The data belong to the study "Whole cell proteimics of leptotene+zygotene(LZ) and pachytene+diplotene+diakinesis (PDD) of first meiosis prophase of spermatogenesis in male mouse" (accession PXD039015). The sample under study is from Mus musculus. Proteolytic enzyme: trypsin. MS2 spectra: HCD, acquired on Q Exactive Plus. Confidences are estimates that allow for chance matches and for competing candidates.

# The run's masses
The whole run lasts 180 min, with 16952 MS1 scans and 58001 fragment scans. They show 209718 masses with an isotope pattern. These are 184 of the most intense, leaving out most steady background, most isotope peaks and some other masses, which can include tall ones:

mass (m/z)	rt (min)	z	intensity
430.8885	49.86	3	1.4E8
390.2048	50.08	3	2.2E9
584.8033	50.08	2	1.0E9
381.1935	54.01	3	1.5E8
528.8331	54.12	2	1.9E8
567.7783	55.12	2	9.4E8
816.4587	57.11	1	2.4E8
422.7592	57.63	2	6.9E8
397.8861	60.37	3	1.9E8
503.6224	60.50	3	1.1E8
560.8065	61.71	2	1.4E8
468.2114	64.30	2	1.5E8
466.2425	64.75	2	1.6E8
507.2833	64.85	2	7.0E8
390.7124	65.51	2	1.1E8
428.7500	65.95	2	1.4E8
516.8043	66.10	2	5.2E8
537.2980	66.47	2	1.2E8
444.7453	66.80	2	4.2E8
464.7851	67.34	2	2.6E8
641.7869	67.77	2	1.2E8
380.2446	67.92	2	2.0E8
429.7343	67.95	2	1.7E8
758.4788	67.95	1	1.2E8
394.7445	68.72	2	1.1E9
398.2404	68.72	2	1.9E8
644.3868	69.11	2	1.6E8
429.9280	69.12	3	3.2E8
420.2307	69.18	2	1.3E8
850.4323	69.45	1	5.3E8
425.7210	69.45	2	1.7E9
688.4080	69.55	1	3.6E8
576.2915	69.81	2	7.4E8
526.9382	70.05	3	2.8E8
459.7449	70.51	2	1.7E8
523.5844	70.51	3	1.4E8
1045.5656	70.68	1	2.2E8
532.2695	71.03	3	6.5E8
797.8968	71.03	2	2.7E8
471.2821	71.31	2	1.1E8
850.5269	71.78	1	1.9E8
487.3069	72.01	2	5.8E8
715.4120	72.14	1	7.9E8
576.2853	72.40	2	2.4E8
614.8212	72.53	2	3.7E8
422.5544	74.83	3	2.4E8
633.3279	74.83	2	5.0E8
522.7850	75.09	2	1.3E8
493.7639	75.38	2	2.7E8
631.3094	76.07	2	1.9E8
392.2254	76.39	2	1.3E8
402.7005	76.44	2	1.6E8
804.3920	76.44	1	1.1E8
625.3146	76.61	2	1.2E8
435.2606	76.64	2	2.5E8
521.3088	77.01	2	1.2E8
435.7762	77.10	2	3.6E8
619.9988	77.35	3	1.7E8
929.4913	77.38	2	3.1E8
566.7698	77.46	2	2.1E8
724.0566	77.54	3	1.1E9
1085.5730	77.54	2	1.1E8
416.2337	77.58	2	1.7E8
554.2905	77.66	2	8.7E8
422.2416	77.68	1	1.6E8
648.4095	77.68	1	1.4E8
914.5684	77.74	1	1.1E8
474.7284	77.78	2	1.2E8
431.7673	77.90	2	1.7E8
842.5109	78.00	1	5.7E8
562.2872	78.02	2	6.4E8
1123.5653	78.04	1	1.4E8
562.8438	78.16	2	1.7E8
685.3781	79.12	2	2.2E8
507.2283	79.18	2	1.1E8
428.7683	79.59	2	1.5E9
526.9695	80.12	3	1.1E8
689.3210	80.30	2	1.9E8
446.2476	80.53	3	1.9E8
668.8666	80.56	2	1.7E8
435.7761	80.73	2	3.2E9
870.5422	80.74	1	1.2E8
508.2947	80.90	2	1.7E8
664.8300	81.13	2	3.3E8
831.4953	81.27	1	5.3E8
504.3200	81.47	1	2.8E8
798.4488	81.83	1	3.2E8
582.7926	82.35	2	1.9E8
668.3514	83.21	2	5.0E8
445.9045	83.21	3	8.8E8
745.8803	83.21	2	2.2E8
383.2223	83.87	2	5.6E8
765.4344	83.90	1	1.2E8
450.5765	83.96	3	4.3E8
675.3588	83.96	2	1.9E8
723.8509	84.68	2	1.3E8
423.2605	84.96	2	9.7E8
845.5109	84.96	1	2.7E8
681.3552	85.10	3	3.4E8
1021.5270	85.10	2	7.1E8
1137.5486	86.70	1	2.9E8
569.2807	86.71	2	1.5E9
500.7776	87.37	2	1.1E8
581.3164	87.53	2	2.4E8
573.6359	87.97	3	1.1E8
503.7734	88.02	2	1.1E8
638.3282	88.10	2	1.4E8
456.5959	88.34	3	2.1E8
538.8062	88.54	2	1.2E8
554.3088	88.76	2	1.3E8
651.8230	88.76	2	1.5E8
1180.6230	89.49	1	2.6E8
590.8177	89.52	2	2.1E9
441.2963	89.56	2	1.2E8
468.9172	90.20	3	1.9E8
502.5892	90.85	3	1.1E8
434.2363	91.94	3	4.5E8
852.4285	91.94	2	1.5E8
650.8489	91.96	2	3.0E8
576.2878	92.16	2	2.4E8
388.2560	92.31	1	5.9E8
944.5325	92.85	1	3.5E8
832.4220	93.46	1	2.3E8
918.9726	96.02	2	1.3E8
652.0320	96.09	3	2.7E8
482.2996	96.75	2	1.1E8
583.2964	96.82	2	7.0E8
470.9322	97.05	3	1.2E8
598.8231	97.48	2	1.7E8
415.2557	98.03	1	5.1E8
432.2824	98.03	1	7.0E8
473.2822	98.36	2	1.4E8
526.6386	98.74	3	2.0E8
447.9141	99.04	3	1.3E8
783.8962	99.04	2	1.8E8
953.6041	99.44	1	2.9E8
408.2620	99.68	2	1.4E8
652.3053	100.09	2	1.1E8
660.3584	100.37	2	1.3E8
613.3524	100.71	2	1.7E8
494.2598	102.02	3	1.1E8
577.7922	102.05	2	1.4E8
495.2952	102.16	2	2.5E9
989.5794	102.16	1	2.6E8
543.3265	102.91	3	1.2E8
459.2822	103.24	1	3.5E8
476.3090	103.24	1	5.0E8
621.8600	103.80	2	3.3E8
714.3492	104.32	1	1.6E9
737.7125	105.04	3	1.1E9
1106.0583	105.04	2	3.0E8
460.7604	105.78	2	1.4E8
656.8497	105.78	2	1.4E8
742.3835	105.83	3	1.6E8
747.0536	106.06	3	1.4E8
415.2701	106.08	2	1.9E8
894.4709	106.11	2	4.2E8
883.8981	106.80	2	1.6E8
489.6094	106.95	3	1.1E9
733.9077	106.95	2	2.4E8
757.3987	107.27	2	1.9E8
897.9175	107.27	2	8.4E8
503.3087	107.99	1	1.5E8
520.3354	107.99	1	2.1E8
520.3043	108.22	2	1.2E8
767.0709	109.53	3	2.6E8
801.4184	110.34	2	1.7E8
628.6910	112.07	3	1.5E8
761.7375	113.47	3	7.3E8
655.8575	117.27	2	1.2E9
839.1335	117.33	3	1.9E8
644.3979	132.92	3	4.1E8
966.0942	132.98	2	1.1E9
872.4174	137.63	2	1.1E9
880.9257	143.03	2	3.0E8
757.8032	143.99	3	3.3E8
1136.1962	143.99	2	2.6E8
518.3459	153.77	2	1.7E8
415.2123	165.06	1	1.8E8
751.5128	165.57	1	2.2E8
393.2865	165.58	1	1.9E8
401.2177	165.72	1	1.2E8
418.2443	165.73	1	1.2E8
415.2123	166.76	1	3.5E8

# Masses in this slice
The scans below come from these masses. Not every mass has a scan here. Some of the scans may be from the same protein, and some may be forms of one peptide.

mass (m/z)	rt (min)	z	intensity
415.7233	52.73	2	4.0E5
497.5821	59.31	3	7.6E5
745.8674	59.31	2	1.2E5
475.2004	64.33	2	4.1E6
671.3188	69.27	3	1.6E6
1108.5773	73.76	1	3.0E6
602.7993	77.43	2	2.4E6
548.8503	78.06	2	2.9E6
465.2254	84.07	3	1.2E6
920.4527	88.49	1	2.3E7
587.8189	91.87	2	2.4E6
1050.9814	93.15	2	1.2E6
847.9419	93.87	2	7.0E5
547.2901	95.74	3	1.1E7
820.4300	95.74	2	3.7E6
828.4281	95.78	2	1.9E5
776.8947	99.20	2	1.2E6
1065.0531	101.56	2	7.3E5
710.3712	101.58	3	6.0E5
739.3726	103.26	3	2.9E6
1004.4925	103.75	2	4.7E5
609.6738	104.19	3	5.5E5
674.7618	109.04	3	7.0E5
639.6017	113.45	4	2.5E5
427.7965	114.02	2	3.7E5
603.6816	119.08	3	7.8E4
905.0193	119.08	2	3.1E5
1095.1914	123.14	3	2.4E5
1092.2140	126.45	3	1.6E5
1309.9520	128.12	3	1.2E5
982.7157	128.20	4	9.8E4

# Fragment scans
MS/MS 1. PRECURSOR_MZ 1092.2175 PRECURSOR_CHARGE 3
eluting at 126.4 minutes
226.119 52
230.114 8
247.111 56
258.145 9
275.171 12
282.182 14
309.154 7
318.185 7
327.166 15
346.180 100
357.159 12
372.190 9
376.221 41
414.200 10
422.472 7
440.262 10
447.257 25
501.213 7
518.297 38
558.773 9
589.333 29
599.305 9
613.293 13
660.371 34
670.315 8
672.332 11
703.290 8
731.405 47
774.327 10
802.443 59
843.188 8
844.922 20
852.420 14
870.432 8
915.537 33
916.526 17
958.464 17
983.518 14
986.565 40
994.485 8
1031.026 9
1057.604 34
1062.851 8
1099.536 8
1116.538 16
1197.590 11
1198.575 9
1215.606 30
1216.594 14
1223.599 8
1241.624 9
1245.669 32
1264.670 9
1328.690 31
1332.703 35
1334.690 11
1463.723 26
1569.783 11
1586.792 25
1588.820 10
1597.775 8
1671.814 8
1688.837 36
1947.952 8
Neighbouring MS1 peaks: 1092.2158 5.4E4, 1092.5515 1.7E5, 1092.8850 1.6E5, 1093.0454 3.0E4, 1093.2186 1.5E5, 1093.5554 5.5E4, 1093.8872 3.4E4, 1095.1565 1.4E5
Fragment ions: 275.171 = y2 | 376.221 = y3 | 447.257 = y4 | 518.297 = y5 | 589.333 = y6 | 660.371 = y7 | 731.405 = y8 | 802.443 = y9 | 915.537 = y10 | 986.565 = y11 | 1057.604 = y12 | 1245.669 = y14 | 1332.703 = y15 | 1463.723 = y16 | 1688.837 = y18 | 844.922 = y18 2+ | 247.111 = b2 | 346.180 = b3 | 672.332 = b6 | 958.464 = b9 | 1116.538 = b11 | 1215.606 = b12 | 1328.690 = b13 | 1586.792 = b16 | 258.145 = y2-NH3 | 1671.814 = y18-NH3 | 282.182 = b3-CH4SO | 1197.590 = b12-H2O | 1198.575 = b12-NH3 | 1569.783 = b16-NH3 | 318.185 = a3 | 226.119 = int. PQ | 230.114 = int. TQ | 309.154 = int. PTQ-H2O | 327.166 = int. PTQ | 357.159 = int. PQM | 372.190 = int. IGSN | 414.200 = int. PTQS | 501.213 = int. PQMSG | 613.293 = int. PTQSAQ
First choice: M(+15.99)VVPTQSAQGTVIGSNPQMSGMAALAAAAAATQK 99%

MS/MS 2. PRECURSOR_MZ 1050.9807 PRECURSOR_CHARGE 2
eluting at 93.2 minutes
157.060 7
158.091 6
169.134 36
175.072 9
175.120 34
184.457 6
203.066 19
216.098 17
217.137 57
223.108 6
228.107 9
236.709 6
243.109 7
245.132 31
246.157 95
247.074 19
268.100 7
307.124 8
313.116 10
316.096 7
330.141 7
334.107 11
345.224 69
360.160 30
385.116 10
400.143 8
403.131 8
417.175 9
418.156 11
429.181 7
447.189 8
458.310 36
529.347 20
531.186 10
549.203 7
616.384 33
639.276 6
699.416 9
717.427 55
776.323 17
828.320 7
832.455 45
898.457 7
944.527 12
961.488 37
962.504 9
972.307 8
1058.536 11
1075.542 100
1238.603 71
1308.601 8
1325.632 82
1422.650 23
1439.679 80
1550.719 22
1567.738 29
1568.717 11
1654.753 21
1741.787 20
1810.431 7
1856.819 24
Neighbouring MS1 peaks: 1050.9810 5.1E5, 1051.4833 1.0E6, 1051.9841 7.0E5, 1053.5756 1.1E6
Fragment ions: 175.120 = y1 | 246.157 = y2 | 345.224 = y3 | 458.310 = y4 | 529.347 = y5 | 616.384 = y6 | 717.427 = y7 | 832.455 = y8 | 961.488 = y9 | 1075.542 = y10 | 1238.603 = y11 | 1325.632 = y12 | 1439.679 = y13 | 1567.738 = y14 | 1654.753 = y15 | 1741.787 = y16 | 1856.819 = y17 | 245.132 = b2 | 360.160 = b3 | 447.189 = b4 | 776.323 = b7 | 158.091 = y1-NH3 | 699.416 = y7-H2O | 1308.601 = y12-NH3 | 1422.650 = y13-NH3 | 1550.719 = y14-NH3 | 429.181 = b4-H2O | 217.137 = a2 | 157.060 = int. SS-H2O | 175.072 = int. SS | 203.066 = int. DS | 216.098 = int. SQ | 243.109 = int. QN | 247.074 = int. MD | 316.096 = int. MDS-H2O | 330.141 = int. SQN | 334.107 = int. MDS | 417.175 = int. SSQN | 418.156 = int. DSSQ
First choice: IMDSSQNSYNEDTSALVAR 99%

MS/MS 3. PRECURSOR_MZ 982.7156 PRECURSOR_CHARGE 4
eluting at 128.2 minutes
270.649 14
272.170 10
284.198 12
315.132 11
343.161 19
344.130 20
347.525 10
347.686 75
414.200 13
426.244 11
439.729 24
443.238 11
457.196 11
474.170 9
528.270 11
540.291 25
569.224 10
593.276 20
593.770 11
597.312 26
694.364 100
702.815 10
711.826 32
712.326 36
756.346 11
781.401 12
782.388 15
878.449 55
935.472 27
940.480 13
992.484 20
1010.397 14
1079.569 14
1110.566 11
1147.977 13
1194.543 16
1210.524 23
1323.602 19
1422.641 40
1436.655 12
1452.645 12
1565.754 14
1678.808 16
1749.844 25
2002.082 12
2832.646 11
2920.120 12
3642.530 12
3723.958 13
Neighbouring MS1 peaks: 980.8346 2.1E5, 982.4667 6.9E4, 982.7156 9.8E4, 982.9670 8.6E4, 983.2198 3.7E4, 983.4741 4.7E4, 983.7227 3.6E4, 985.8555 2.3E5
Fragment ions: 272.170 = y2 | 443.238 = y5 | 540.291 = y6 | 270.649 = y6 2+ | 597.312 = y7 | 694.364 = y8 | 347.686 = y8 2+ | 781.401 = y9 | 878.449 = y10 | 439.729 = y10 2+ | 935.472 = y11 | 992.484 = y12 | 1194.543 = y14 | 1422.641 = y16 | 711.826 = y16 2+ | 343.161 = b3 | 457.196 = b4 | 756.346 = b7 | 940.480 = b9 | 702.815 = y16-H2O 2+ | 569.224 = b5-NH3 | 284.198 = int. VAL | 315.132 = int. NEA | 344.130 = int. PMD | 414.200 = int. NEAV | 712.326 = y16 2+ iso1
First choice: NDINEAVALLTNERPGLDYGGYEPMDSGGPSPGPGGGPR picked at isotope +1 85%; else NDINEAVALLTN(+0.98)ERPGLDYGGYEPMDSGGPSPGPGGGPR 5%
Either deamidation, or the instrument picked a heavier isotope.

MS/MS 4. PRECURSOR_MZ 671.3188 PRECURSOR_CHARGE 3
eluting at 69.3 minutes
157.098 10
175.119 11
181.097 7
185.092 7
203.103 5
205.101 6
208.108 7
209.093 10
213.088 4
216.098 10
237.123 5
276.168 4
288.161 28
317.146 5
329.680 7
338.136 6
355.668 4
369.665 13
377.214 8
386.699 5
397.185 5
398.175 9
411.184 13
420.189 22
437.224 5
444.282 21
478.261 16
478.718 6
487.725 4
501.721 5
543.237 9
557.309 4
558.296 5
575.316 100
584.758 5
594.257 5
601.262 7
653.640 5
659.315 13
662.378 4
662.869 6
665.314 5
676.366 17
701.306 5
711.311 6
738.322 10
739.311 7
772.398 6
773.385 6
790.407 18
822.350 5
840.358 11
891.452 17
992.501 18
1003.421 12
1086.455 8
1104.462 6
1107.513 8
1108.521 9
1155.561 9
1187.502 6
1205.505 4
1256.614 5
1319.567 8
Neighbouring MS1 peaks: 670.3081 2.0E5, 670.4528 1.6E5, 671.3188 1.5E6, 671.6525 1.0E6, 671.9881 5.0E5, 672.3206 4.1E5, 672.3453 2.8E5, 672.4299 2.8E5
Fragment ions: 175.119 = y1 | 276.168 = y2 | 377.214 = y3 | 478.261 = y4 | 575.316 = y5 | 288.161 = y5 2+ | 676.366 = y6 | 790.407 = y7 | 891.452 = y8 | 992.501 = y9 | 1155.561 = y10 | 1256.614 = y11 | 557.309 = y5-H2O | 558.296 = y5-NH3 | 329.680 = y6-H2O 2+ | 772.398 = y7-H2O | 773.385 = y7-NH3 | 386.699 = y7-H2O 2+ | 437.224 = y8-H2O 2+ | 208.108 = b2-H2O | 209.093 = b2-NH3 | 338.136 = b3-NH3 | 601.262 = b5-H2O | 738.322 = b6-H2O | 739.311 = b6-NH3 | 369.665 = b6-H2O 2+ | 840.358 = b7-NH3 | 420.189 = b7-H2O 2+ | 1003.421 = b8-NH3 | 501.721 = b8-H2O 2+ | 1104.462 = b9-NH3 | 1205.505 = b10-NH3 | 1319.567 = b11-NH3 | 665.314 = prec-H2O 3+ | 185.092 = int. TT-H2O | 203.103 = int. TT | 216.098 = int. TN | 317.146 = int. TTN
First choice: QPETYHTYTTNTPTTTR 99%

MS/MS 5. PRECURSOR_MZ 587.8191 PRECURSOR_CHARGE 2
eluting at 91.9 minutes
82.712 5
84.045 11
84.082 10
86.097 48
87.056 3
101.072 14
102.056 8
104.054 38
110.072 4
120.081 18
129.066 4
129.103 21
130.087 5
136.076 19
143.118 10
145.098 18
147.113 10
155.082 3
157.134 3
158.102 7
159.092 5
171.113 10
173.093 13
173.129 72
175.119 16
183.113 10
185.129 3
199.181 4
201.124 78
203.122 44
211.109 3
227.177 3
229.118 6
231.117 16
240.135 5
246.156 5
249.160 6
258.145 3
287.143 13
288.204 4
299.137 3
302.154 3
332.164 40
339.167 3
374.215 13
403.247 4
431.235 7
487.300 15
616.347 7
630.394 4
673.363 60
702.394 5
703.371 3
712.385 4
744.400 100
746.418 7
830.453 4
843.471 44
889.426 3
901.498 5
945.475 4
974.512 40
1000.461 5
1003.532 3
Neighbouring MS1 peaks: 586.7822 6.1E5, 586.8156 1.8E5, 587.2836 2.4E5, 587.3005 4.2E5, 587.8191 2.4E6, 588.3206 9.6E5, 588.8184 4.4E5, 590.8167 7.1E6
Fragment ions: 175.119 = y1 | 246.156 = y2 | 374.215 = y4 | 487.300 = y5 | 616.347 = y6 | 673.363 = y7 | 744.400 = y8 | 843.471 = y9 | 974.512 = y10 | 201.124 = b2 | 332.164 = b3 | 431.235 = b4 | 183.113 = b2-H2O | 173.129 = a2 | 101.072 = int. AG-CO | 129.066 = int. AG | 143.118 = int. VA-CO | 171.113 = int. VA | 203.122 = int. MV-CO | 231.117 = int. MV | 302.154 = int. MVA | 84.045 = immonium E-H2O | 86.097 = immonium L/I | 102.056 = immonium E | 104.054 = immonium M
First choice: SIMVAGELGAAR 99%

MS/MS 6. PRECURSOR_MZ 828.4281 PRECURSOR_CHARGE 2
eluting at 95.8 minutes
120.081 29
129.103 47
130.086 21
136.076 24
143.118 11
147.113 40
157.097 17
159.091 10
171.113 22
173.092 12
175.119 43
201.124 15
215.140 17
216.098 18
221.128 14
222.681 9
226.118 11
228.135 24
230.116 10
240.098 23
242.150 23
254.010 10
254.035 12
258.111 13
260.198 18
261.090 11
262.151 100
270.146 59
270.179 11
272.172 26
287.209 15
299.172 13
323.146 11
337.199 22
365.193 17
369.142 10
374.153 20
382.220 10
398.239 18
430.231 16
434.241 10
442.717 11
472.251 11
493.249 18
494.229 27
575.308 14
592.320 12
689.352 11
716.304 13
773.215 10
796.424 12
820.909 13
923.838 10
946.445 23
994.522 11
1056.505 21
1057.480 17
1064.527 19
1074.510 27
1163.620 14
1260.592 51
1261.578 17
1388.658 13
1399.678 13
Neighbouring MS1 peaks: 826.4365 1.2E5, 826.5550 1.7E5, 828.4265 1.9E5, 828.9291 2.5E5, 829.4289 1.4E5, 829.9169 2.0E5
Fragment ions: 147.113 = y1 | 494.229 = y4 | 1064.527 = y10 | 171.113 = b2 | 228.135 = b3 | 365.193 = b4 | 493.249 = b5 | 592.320 = b6 | 129.103 = y1-H2O | 130.086 = y1-NH3 | 430.231 = y4-CH4SO | 689.352 = y6-NH3 | 143.118 = a2 | 337.199 = a4 | 796.424 = prec-CH4SO 2+
First choice: GLGHQVATDALVAM(+15.99)EK 90%

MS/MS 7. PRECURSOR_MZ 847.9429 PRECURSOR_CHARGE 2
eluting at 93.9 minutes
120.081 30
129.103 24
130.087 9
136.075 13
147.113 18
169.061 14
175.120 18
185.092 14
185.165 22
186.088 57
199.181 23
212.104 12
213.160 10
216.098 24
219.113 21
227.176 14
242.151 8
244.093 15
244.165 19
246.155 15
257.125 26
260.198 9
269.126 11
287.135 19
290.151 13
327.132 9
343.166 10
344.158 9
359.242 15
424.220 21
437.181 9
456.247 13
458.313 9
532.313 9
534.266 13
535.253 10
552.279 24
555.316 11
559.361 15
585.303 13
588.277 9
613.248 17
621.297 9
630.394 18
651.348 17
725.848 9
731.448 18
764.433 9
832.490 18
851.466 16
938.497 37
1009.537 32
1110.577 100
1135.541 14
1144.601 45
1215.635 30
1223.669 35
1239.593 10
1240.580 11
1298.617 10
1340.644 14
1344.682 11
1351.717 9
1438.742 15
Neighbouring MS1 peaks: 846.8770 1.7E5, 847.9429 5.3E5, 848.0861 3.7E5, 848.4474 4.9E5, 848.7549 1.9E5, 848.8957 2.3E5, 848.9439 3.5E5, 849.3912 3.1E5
Fragment ions: 147.113 = y1 | 424.220 = y3 | 552.279 = y4 | 651.348 = y5 | 764.433 = y6 | 851.466 = y7 | 938.497 = y8 | 1009.537 = y9 | 1110.577 = y10 | 1223.669 = y11 | 1351.717 = y12 | 186.088 = b2 | 257.125 = b3 | 344.158 = b4 | 585.303 = b6 | 129.103 = y1-H2O | 130.087 = y1-NH3 | 534.266 = y4-H2O | 535.253 = y4-NH3 | 169.061 = b2-NH3 | 327.132 = b4-NH3 | 185.165 = int. LV-CO | 213.160 = int. LV | 216.098 = int. SQ | 242.151 = int. QI | 269.126 = int. QAS-H2O | 287.135 = int. QAS | 136.075 = immonium Y
First choice: GQASQITASSLVQNYK 99%

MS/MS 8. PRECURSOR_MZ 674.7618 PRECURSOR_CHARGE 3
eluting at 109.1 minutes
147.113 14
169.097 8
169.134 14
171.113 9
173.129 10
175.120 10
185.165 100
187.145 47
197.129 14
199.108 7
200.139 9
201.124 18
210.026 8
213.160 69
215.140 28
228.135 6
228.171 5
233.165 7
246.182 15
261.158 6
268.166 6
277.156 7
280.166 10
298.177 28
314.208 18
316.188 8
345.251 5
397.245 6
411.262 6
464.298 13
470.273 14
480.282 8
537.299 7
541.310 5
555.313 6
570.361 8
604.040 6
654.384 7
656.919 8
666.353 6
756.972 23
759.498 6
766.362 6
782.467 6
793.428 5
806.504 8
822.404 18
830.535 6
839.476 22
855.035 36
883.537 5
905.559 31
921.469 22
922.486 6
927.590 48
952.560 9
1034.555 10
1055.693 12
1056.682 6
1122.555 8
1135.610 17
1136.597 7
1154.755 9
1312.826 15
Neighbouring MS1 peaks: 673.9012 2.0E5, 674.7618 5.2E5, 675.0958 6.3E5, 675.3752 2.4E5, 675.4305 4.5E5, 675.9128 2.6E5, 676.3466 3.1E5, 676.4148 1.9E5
Fragment ions: 147.113 = y1 | 246.182 = y2 | 345.251 = y3 | 173.129 = y3 2+ | 759.498 = y7 | 830.535 = y8 | 927.590 = y9 | 464.298 = y9 2+ | 1055.693 = y10 | 1154.755 = y11 | 1312.826 = y13 | 656.919 = y13 2+ | 756.972 = y15 2+ | 806.504 = y16 2+ | 855.035 = y17 2+ | 570.361 = y17 3+ | 905.559 = y18 2+ | 604.040 = y18 3+ | 213.160 = b2 | 314.208 = b3 | 411.262 = b4 | 228.171 = y2-H2O | 185.165 = a2 | 169.097 = int. PA | 169.134 = int. PV-CO | 171.113 = int. AV | 187.145 = int. TL-CO | 197.129 = int. PV | 199.108 = int. TP | 201.124 = int. VT | 215.140 = int. TL | 268.166 = int. PAV | 280.166 = int. VTP-H2O | 298.177 = int. VTP | 316.188 = int. TTL | 397.245 = int. VTPV | 555.313 = int. PVTVSA
First choice: LVTPVTVSAVKPAVTTLVVK 99%

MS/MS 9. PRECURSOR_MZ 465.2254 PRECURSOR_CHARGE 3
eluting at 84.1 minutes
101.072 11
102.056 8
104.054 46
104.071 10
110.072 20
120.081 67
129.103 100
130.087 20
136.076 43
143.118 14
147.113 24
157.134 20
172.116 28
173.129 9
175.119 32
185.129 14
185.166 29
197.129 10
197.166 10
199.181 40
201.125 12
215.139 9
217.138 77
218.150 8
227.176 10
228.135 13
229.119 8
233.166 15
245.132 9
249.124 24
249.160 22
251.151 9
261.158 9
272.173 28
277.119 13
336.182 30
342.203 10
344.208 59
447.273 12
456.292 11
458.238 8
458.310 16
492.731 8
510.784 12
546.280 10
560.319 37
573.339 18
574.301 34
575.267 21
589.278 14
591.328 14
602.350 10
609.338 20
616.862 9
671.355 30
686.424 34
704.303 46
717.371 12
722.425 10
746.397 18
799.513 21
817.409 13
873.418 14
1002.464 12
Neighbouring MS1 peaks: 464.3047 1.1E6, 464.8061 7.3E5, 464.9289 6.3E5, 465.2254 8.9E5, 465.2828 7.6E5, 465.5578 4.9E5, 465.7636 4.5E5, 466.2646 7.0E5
Fragment ions: 147.113 = y1 | 218.150 = y2 | 873.418 = y7 | 1002.464 = y8 | 575.267 = y9 2+ | 245.132 = b2 | 129.103 = y1-H2O | 130.087 = y1-NH3 | 201.125 = y2-NH3 | 492.731 = y8-H2O 2+ | 217.138 = a2 | 101.072 = immonium Q | 102.056 = immonium E | 104.054 = immonium M | 110.072 = immonium H | 120.081 = immonium F
First choice: MLFEEQNHFAK 99%

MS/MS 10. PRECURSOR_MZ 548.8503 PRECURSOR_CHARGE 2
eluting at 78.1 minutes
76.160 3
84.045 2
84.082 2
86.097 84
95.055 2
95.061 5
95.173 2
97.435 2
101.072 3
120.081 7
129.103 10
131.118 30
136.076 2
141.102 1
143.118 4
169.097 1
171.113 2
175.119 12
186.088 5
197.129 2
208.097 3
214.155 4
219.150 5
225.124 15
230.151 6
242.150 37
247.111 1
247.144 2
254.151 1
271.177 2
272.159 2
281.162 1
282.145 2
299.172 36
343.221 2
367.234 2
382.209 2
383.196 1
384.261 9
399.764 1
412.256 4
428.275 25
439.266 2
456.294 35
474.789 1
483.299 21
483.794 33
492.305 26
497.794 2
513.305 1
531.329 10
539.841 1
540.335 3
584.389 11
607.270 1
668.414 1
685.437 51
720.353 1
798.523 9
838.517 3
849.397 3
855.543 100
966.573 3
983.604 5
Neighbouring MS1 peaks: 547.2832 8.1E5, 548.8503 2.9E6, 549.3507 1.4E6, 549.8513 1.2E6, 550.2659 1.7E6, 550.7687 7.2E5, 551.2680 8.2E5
Fragment ions: 175.119 = y1 | 685.437 = y5 | 343.221 = y5 2+ | 855.543 = y7 | 428.275 = y7 2+ | 983.604 = y8 | 492.305 = y8 2+ | 242.150 = b2 | 412.256 = b4 | 271.177 = y2-NH3 | 668.414 = y5-NH3 | 838.517 = y7-NH3 | 966.573 = y8-NH3 | 483.794 = y8-NH3 2+ | 225.124 = b2-NH3 | 214.155 = a2 | 539.841 = prec-H2O 2+ | 540.335 = prec-NH3 2+ | 84.045 = immonium Q-NH3 | 86.097 = immonium L/I
First choice: IQAVLQRLR 80%; else something else 20%

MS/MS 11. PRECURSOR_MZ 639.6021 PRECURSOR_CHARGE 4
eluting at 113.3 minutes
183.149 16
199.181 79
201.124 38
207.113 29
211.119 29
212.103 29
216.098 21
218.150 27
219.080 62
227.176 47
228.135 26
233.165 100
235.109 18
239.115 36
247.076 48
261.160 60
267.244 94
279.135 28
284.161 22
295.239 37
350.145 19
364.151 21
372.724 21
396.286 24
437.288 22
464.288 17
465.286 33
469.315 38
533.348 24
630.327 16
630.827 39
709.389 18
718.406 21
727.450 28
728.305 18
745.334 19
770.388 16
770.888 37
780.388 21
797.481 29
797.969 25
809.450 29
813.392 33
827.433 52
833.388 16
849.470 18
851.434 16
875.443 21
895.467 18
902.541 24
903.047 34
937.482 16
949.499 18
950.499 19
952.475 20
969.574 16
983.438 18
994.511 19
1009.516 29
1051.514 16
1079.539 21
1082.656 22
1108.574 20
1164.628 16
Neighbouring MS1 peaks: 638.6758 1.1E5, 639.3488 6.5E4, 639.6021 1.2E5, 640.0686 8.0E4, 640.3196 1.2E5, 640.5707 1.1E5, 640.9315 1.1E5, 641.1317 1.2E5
Fragment ions: 218.150 = y2 | 727.450 = y6 | 969.574 = y8 | 1082.656 = y9 | 797.481 = y14 2+ | 902.541 = y16 2+ | 718.406 = y19 3+ | 809.450 = y22 3+ | 201.124 = y2-NH3 | 903.047 = y16 2+ iso1
First choice: GAGSEPDHPLPQGTKLELPLWLAK picked at isotope +1 85%; else something else 15%

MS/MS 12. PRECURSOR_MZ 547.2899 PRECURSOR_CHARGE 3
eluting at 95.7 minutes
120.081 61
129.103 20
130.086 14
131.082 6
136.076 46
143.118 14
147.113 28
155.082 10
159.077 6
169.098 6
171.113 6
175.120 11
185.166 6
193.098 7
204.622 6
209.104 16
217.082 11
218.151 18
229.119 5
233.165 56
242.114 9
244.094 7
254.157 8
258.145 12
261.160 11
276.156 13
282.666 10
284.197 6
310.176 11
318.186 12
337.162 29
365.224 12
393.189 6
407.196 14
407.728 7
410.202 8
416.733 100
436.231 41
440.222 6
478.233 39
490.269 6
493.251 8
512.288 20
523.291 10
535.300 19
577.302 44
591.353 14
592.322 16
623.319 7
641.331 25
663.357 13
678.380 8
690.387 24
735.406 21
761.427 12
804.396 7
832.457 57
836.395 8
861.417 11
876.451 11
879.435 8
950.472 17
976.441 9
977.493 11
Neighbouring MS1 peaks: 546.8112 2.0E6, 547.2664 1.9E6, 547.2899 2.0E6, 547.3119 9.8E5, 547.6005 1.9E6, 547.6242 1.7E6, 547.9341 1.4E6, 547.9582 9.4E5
Compared with scan 6, the neutral mass is about 15.99 Da lighter. Shared peaks include scan 6's b2, b5, b6 and y1. Shifted by that mass: that scan's y4 to 478.233.
Fragment ions: 147.113 = y1 | 276.156 = y2 | 407.196 = y3 | 478.233 = y4 | 577.302 = y5 | 690.387 = y6 | 761.427 = y7 | 876.451 = y8 | 977.493 = y9 | 171.113 = b2 | 493.251 = b5 | 592.322 = b6 | 663.357 = b7 | 879.435 = b9 | 440.222 = b9 2+ | 950.472 = b10 | 129.103 = y1-H2O | 130.086 = y1-NH3 | 258.145 = y2-H2O | 861.417 = b9-H2O | 143.118 = a2 | 284.197 = int. ALV
First choice: GLGHQVATDALVAMEK 99%
Likely co-fragmented peptide: AHQVVEDGYEFFAK, 3+, precursor 547.27. Ions: 209.104 = b2 | 218.151 = y2 | 337.162 = b3 | 436.231 = b4 | 512.288 = y4 | 535.300 = b5 | 641.331 = y5 | 804.396 = y6 | 836.395 = b8 | 976.441 = y8

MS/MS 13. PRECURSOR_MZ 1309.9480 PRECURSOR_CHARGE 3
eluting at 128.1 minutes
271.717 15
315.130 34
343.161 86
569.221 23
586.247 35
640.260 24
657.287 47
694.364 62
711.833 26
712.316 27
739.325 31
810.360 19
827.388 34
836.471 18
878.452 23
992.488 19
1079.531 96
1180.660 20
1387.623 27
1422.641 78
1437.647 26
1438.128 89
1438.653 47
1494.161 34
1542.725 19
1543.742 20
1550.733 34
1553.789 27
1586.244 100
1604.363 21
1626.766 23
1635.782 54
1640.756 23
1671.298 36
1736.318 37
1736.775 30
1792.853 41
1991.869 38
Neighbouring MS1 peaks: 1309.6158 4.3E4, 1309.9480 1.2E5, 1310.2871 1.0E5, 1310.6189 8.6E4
Fragment ions: 694.364 = y8 | 878.452 = y10 | 992.488 = y12 | 1079.531 = y13 | 1422.641 = y16 | 711.833 = y16 2+ | 1991.869 = y21 | 1437.647 = y29 2+ | 1494.161 = y30 2+ | 1550.733 = y31 2+ | 1586.244 = y32 2+ | 1635.782 = y33 2+ | 1671.298 = y34 2+ | 1792.853 = y36 2+ | 343.161 = b3 | 586.247 = b5 | 657.287 = b6 | 827.388 = b8 | 1553.789 = b14 | 1626.766 = y33-H2O 2+ | 569.221 = b5-NH3 | 640.260 = b6-NH3 | 739.325 = b7-NH3 | 810.360 = b8-NH3 | 315.130 = int. NEA
First choice: NDINEAVALLTNERPGLDYGGYEPMDSGGPSPGPGGGPR picked at isotope +1 90%

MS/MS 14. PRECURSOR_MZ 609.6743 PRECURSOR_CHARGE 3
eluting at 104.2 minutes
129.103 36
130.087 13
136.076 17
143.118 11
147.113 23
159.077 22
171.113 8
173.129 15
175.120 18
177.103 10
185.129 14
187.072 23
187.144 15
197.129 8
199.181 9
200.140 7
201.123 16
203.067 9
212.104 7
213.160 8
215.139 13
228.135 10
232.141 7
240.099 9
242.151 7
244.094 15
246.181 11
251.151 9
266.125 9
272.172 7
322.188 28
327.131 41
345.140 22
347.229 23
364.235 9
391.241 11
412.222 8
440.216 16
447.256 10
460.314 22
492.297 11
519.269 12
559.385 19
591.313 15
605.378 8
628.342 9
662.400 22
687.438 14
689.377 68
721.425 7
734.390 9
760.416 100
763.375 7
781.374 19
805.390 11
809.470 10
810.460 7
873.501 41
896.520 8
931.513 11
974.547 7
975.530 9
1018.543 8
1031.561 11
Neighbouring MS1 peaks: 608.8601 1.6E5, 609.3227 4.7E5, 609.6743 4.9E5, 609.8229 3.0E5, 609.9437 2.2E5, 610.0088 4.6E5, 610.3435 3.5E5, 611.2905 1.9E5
Fragment ions: 147.113 = y1 | 246.181 = y2 | 347.229 = y3 | 460.314 = y4 | 559.385 = y5 | 687.438 = y6 | 931.513 = y8 | 1018.543 = y9 | 364.235 = b3 | 492.297 = b4 | 605.378 = b5 | 662.400 = b6 | 809.470 = b7 | 129.103 = y1-H2O | 130.087 = y1-NH3 | 199.181 = a2
First choice: LLHQLGFSDEQVLTVK 99%

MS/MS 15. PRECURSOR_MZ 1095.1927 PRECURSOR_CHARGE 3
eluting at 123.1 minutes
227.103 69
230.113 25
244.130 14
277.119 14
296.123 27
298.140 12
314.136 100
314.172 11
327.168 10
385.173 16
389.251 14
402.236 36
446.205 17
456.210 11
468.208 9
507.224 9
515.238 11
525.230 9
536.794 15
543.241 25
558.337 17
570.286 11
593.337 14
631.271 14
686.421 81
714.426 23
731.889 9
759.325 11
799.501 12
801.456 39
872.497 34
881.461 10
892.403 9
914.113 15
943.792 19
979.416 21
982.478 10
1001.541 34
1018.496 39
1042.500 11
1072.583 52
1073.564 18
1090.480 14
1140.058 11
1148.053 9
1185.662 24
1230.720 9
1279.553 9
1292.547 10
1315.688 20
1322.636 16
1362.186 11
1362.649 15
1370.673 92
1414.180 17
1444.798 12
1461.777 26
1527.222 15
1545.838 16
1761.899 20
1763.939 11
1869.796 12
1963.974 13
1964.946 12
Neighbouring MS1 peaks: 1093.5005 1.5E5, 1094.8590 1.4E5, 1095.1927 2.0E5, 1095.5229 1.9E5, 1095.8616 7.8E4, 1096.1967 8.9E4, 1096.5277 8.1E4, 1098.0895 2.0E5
Fragment ions: nothing assigned
First choice: no peptide assigned

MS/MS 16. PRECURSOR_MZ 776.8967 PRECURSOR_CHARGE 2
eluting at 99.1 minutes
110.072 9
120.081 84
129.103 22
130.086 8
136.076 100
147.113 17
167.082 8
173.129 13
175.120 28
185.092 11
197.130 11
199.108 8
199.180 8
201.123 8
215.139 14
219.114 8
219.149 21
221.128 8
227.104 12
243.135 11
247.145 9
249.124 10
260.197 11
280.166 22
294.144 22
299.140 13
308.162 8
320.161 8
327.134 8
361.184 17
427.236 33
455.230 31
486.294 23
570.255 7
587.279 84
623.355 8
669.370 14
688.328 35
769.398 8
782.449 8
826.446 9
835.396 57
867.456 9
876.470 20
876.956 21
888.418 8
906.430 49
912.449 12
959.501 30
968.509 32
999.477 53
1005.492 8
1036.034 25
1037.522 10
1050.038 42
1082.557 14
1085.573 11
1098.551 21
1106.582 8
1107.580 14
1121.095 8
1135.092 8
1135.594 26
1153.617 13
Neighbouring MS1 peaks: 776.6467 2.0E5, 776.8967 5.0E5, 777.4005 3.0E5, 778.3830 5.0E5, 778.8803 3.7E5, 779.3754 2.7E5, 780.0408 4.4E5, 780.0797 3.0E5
Fragment ions: 147.113 = y1 | 260.197 = y2 | 486.294 = y4 | 623.355 = y5 | 912.449 = y8 | 999.477 = y9 | 1098.551 = y10 | 308.162 = b3 | 455.230 = b4 | 129.103 = y1-H2O | 130.086 = y1-NH3 | 280.166 = a3 | 427.236 = a4 | 110.072 = immonium H | 120.081 = immonium F
First choice: (-17.03)-QPVFVSSSDHPELK 90%

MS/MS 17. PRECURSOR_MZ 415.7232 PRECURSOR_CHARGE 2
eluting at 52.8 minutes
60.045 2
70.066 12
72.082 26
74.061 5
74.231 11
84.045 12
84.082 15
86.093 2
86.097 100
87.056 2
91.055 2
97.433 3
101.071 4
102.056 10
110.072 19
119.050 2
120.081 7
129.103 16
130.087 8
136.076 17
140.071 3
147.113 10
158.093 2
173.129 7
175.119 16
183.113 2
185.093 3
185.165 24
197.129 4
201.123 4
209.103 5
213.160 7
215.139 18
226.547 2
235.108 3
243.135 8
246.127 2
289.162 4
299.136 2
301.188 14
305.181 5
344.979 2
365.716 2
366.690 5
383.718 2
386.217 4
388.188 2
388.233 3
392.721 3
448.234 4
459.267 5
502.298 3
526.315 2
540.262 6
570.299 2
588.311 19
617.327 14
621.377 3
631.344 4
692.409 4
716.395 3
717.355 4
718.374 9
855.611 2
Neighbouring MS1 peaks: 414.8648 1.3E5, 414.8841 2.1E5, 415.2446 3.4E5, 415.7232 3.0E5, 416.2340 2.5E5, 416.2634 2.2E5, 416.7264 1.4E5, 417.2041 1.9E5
Fragment ions: 175.119 = y1 | 289.162 = y2 | 388.233 = y3 | 459.267 = y4 | 588.311 = y5 | 717.355 = y6 | 243.135 = b2 | 158.093 = y1-NH3 | 570.299 = y5-H2O | 215.139 = a2 | 72.082 = immonium V | 84.045 = immonium E-H2O | 86.097 = immonium L/I | 87.056 = immonium N | 102.056 = immonium E
First choice: LEEAVNR 98%

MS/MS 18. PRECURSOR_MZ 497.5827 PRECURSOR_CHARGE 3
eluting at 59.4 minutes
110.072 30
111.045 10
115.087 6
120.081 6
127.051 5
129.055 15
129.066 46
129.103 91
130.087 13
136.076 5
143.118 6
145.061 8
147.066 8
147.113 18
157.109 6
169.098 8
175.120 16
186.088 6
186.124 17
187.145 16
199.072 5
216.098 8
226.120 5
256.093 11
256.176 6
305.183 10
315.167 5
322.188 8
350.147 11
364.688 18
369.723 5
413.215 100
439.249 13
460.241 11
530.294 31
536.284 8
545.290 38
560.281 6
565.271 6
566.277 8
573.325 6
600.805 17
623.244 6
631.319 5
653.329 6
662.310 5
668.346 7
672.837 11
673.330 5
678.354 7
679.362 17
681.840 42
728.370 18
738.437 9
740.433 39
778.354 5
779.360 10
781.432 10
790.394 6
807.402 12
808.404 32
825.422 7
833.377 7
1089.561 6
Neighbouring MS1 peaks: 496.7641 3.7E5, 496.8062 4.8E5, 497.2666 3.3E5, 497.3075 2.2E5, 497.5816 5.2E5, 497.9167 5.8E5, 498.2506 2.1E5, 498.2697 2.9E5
Fragment ions: 147.113 = y1 | 305.183 = y3 | 530.294 = y5 | 740.433 = y7 | 439.249 = y8 2+ | 545.290 = y10 2+ | 653.329 = y12 2+ | 681.840 = y13 2+ | 129.066 = b2 | 186.088 = b3 | 129.103 = y1-H2O | 130.087 = y1-NH3 | 536.284 = y10-H2O 2+ | 600.805 = y11-H2O 2+ | 672.837 = y13-H2O 2+ | 673.330 = y13-NH3 2+ | 216.098 = int. AGS | 350.147 = int. PDH | 560.281 = int. PDHPL | 110.072 = immonium H
First choice: GAGSEPDHPLPQGTK 99%
Likely co-fragmented peptide: GKELNEFR, 2+, precursor 496.77. Ions: 175.120 = y1 | 186.124 = b2 | 315.167 = b3 | 322.188 = y2 | 565.271 = y4 | 678.354 = y5 | 807.402 = y6

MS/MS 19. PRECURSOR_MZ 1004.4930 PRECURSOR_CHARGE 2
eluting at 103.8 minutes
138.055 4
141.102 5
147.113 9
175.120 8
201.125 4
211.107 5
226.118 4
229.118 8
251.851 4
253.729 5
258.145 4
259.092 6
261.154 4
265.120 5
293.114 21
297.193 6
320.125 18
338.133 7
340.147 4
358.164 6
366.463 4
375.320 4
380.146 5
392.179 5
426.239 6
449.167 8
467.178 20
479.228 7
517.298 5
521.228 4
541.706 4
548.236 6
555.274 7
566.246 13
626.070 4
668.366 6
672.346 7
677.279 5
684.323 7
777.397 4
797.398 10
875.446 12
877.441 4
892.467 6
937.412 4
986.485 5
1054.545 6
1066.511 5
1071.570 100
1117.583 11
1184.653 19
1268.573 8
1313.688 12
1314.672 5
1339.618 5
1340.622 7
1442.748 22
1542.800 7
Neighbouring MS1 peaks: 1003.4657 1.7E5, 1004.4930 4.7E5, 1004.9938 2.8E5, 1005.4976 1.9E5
Fragment ions: 147.113 = y1 | 517.298 = y4 | 875.446 = y7 | 1071.570 = y9 | 1184.653 = y10 | 1313.688 = y11 | 1442.748 = y12 | 338.133 = b3 | 467.178 = b4 | 566.246 = b5 | 937.412 = b8 | 258.145 = y2-NH3 | 1054.545 = y9-NH3 | 320.125 = b3-H2O | 449.167 = b4-H2O | 548.236 = b5-H2O | 677.279 = b6-H2O | 201.125 = int. VT | 211.107 = int. EV-H2O | 229.118 = int. EV | 259.092 = int. EE | 265.120 = int. YE-CO | 293.114 = int. YE | 340.147 = int. EVE-H2O | 358.164 = int. EVE | 380.146 = int. SYE | 392.179 = int. YEV | 555.274 = int. PVTEQ | 684.323 = int. PVTEQE
First choice: SSYEVEELPVTEQELQK 99%

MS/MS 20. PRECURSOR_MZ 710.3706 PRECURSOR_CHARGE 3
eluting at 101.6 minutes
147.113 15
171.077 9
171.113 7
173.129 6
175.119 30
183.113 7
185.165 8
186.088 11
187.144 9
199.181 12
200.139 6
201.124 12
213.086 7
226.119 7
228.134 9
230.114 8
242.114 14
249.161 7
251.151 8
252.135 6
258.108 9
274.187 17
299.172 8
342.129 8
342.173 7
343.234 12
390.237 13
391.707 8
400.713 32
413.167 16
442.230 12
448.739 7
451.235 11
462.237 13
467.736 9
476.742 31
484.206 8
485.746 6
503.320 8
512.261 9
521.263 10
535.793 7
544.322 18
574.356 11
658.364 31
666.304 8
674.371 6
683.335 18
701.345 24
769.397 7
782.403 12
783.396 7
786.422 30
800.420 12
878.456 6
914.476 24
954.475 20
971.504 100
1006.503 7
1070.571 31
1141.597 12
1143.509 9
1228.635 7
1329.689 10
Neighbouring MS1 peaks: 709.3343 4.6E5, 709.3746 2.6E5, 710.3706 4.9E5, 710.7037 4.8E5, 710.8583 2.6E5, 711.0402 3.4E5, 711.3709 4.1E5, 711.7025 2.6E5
Fragment ions: 175.119 = y1 | 274.187 = y2 | 544.322 = y5 | 658.364 = y6 | 786.422 = y7 | 914.476 = y8 | 971.504 = y9 | 1070.571 = y10 | 535.793 = y10 2+ | 1141.597 = y11 | 1228.635 = y12 | 1329.689 = y13 | 258.108 = b2 | 701.345 = b7 | 800.420 = b8 | 769.397 = y7-NH3 | 954.475 = y9-NH3 | 342.129 = b3-NH3 | 413.167 = b4-NH3 | 484.206 = b5-NH3 | 683.335 = b7-H2O | 782.403 = b8-H2O | 783.396 = b8-NH3 | 230.114 = a2 | 171.113 = int. AV | 173.129 = int. SL-CO | 183.113 = int. SL-H2O | 186.088 = int. GQ | 201.124 = int. SL | 228.134 = int. AVG
First choice: QETAASLVTSAVGQQNGNVVR 99%

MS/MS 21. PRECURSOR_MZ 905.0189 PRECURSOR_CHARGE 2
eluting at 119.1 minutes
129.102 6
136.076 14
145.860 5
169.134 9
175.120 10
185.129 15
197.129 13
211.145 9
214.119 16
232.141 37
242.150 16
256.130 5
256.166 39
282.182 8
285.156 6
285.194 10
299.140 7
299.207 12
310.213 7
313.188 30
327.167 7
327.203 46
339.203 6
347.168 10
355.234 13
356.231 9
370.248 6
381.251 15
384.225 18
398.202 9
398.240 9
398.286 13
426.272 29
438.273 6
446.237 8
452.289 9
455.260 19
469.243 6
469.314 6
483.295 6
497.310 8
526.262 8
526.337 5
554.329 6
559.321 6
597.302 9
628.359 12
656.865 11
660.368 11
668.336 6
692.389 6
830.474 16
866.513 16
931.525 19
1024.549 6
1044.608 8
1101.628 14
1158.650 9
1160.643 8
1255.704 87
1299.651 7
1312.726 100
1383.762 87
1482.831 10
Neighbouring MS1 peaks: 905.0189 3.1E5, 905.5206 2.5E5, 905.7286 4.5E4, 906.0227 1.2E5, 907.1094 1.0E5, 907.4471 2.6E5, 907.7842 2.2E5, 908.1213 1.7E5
Fragment ions: 175.120 = y1 | 232.141 = y2 | 347.168 = y3 | 446.237 = y4 | 559.321 = y5 | 660.368 = y6 | 830.474 = y8 | 931.525 = y9 | 1044.608 = y10 | 1101.628 = y11 | 1158.650 = y12 | 1255.704 = y13 | 628.359 = y13 2+ | 1312.726 = y14 | 656.865 = y14 2+ | 1383.762 = y15 | 692.389 = y15 2+ | 1482.831 = y16 | 185.129 = b2 | 256.166 = b3 | 327.203 = b4 | 426.272 = b5 | 497.310 = b6 | 554.329 = b7 | 299.207 = a4 | 469.314 = a6 | 526.337 = a7 | 214.119 = int. AAA | 242.150 = int. AAV | 313.188 = int. AAAV
First choice: LAAAVAGPGGLTGLTLVDGR 99%

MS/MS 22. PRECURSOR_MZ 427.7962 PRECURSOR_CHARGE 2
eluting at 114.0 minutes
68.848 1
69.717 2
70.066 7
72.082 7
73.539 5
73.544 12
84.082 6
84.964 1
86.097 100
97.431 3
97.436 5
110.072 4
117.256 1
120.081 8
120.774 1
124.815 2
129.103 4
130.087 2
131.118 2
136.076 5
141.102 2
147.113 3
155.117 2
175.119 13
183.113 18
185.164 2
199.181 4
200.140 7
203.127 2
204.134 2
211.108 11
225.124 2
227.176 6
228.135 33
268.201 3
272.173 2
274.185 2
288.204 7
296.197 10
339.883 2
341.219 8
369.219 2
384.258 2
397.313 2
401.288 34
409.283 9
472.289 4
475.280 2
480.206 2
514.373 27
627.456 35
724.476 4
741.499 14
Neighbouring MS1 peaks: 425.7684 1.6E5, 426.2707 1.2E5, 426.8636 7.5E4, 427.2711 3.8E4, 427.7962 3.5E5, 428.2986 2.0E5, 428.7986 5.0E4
Fragment ions: 175.119 = y1 | 288.204 = y2 | 401.288 = y3 | 514.373 = y4 | 627.456 = y5 | 741.499 = y6 | 228.135 = b2 | 341.219 = b3 | 384.258 = y3-NH3 | 724.476 = y6-NH3 | 211.108 = b2-NH3 | 200.140 = a2 | 199.181 = int. LL-CO | 227.176 = int. LL | 86.097 = immonium L/I
First choice: LNLLLLR 95%

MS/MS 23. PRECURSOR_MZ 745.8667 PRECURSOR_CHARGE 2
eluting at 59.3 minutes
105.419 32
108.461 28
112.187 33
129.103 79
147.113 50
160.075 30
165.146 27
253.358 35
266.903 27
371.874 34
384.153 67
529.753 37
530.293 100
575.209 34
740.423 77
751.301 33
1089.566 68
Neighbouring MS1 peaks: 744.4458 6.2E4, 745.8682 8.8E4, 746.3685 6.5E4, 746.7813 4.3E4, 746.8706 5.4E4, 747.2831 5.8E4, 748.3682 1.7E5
The same neutral mass as scan 18, in a different charge state and at about the same time. Shared peaks include scan 18's y1, y5 and y7.
Fragment ions: 147.113 = y1 | 530.293 = y5 | 740.423 = y7 | 1089.566 = y10 | 751.301 = b8 | 529.753 = b11 2+ | 129.103 = y1-H2O | 384.153 = b5-H2O
First choice: GAGSEPDHPLPQGTK 90%

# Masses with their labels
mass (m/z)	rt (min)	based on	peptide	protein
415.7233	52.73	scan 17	LEEAVNR	Terf2
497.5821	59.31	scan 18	GAGSEPDHPLPQGTK	Gins3
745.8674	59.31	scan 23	GAGSEPDHPLPQGTK	Gins3
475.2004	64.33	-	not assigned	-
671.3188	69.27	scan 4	QPETYHTYTTNTPTTTR	Hcfc1
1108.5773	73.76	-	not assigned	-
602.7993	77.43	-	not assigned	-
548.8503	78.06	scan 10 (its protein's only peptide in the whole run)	IQAVLQRLR (uncertain)	Sec1, if the peptide is right (rests on one peptide)
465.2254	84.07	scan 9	MLFEEQNHFAK	Kif4
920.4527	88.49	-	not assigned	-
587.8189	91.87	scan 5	SIMVAGELGAAR	Hcfc1
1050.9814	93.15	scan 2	IMDSSQNSYNEDTSALVAR	Gins3
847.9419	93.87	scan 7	GQASQITASSLVQNYK	Gins3
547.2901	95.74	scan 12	GLGHQVATDALVAMEK	Rtcb
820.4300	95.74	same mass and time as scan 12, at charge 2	GLGHQVATDALVAMEK	Rtcb
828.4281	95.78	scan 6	GLGHQVATDALVAM(+15.99)EK	Rtcb
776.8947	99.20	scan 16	(-17.03)-QPVFVSSSDHPELK	Kif4
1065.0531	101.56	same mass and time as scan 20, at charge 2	QETAASLVTSAVGQQNGNVVR	Hcfc1
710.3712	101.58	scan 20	QETAASLVTSAVGQQNGNVVR	Hcfc1
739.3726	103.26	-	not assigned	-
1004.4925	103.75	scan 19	SSYEVEELPVTEQELQK	Vps13d
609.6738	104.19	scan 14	LLHQLGFSDEQVLTVK	Usp24
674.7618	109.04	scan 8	LVTPVTVSAVKPAVTTLVVK	Hcfc1
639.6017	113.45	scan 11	GAGSEPDHPLPQGTKLELPLWLAK picked at isotope +1	Gins3
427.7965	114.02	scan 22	LNLLLLR	Vps13d
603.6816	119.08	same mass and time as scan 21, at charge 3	LAAAVAGPGGLTGLTLVDGR	Usp24
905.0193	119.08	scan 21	LAAAVAGPGGLTGLTLVDGR	Usp24
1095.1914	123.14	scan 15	not assigned	-
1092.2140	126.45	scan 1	M(+15.99)VVPTQSAQGTVIGSNPQMSGMAALAAAAAATQK	Hcfc1
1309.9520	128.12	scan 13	NDINEAVALLTNERPGLDYGGYEPMDSGGPSPGPGGGPR picked at isotope +1	Usp24
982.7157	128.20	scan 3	NDINEAVALLTNERPGLDYGGYEPMDSGGPSPGPGGGPR picked at isotope +1	Usp24

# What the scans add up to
- Scans 1, 4, 5, 8 and 20: 5 peptides of Host cell factor 1 (Hcfc1, Q61191). These scans cover residues 525-558, 856-875, 1053-1073 and 1232-1260 of its 2045 residues.
- Scans 2, 7, 11, 18 and 23: 4 peptides of DNA replication complex GINS protein PSF3 (Gins3, Q9CY94). These scans cover residues 51-74, 149-167 and 192-207 of its 216 residues.
- Scans 3, 13, 14 and 21: 3 peptides of Ubiquitin carboxyl-terminal hydrolase 24 (Usp24, B1AY13). These scans cover residues 32-70, 679-698 and 1015-1030 of its 2617 residues.
- Scans 9 and 16: 2 peptides of Chromosome-associated kinesin KIF4 (Kif4, P33174). These scans cover residues 902-912 and 1180-1193 of its 1231 residues.
- Scans 19 and 22: 2 peptides of Vacuolar protein sorting 13D (Vps13d, B1ART2). These scans cover residues 1174-1180 and 3803-3819 of its 4390 residues.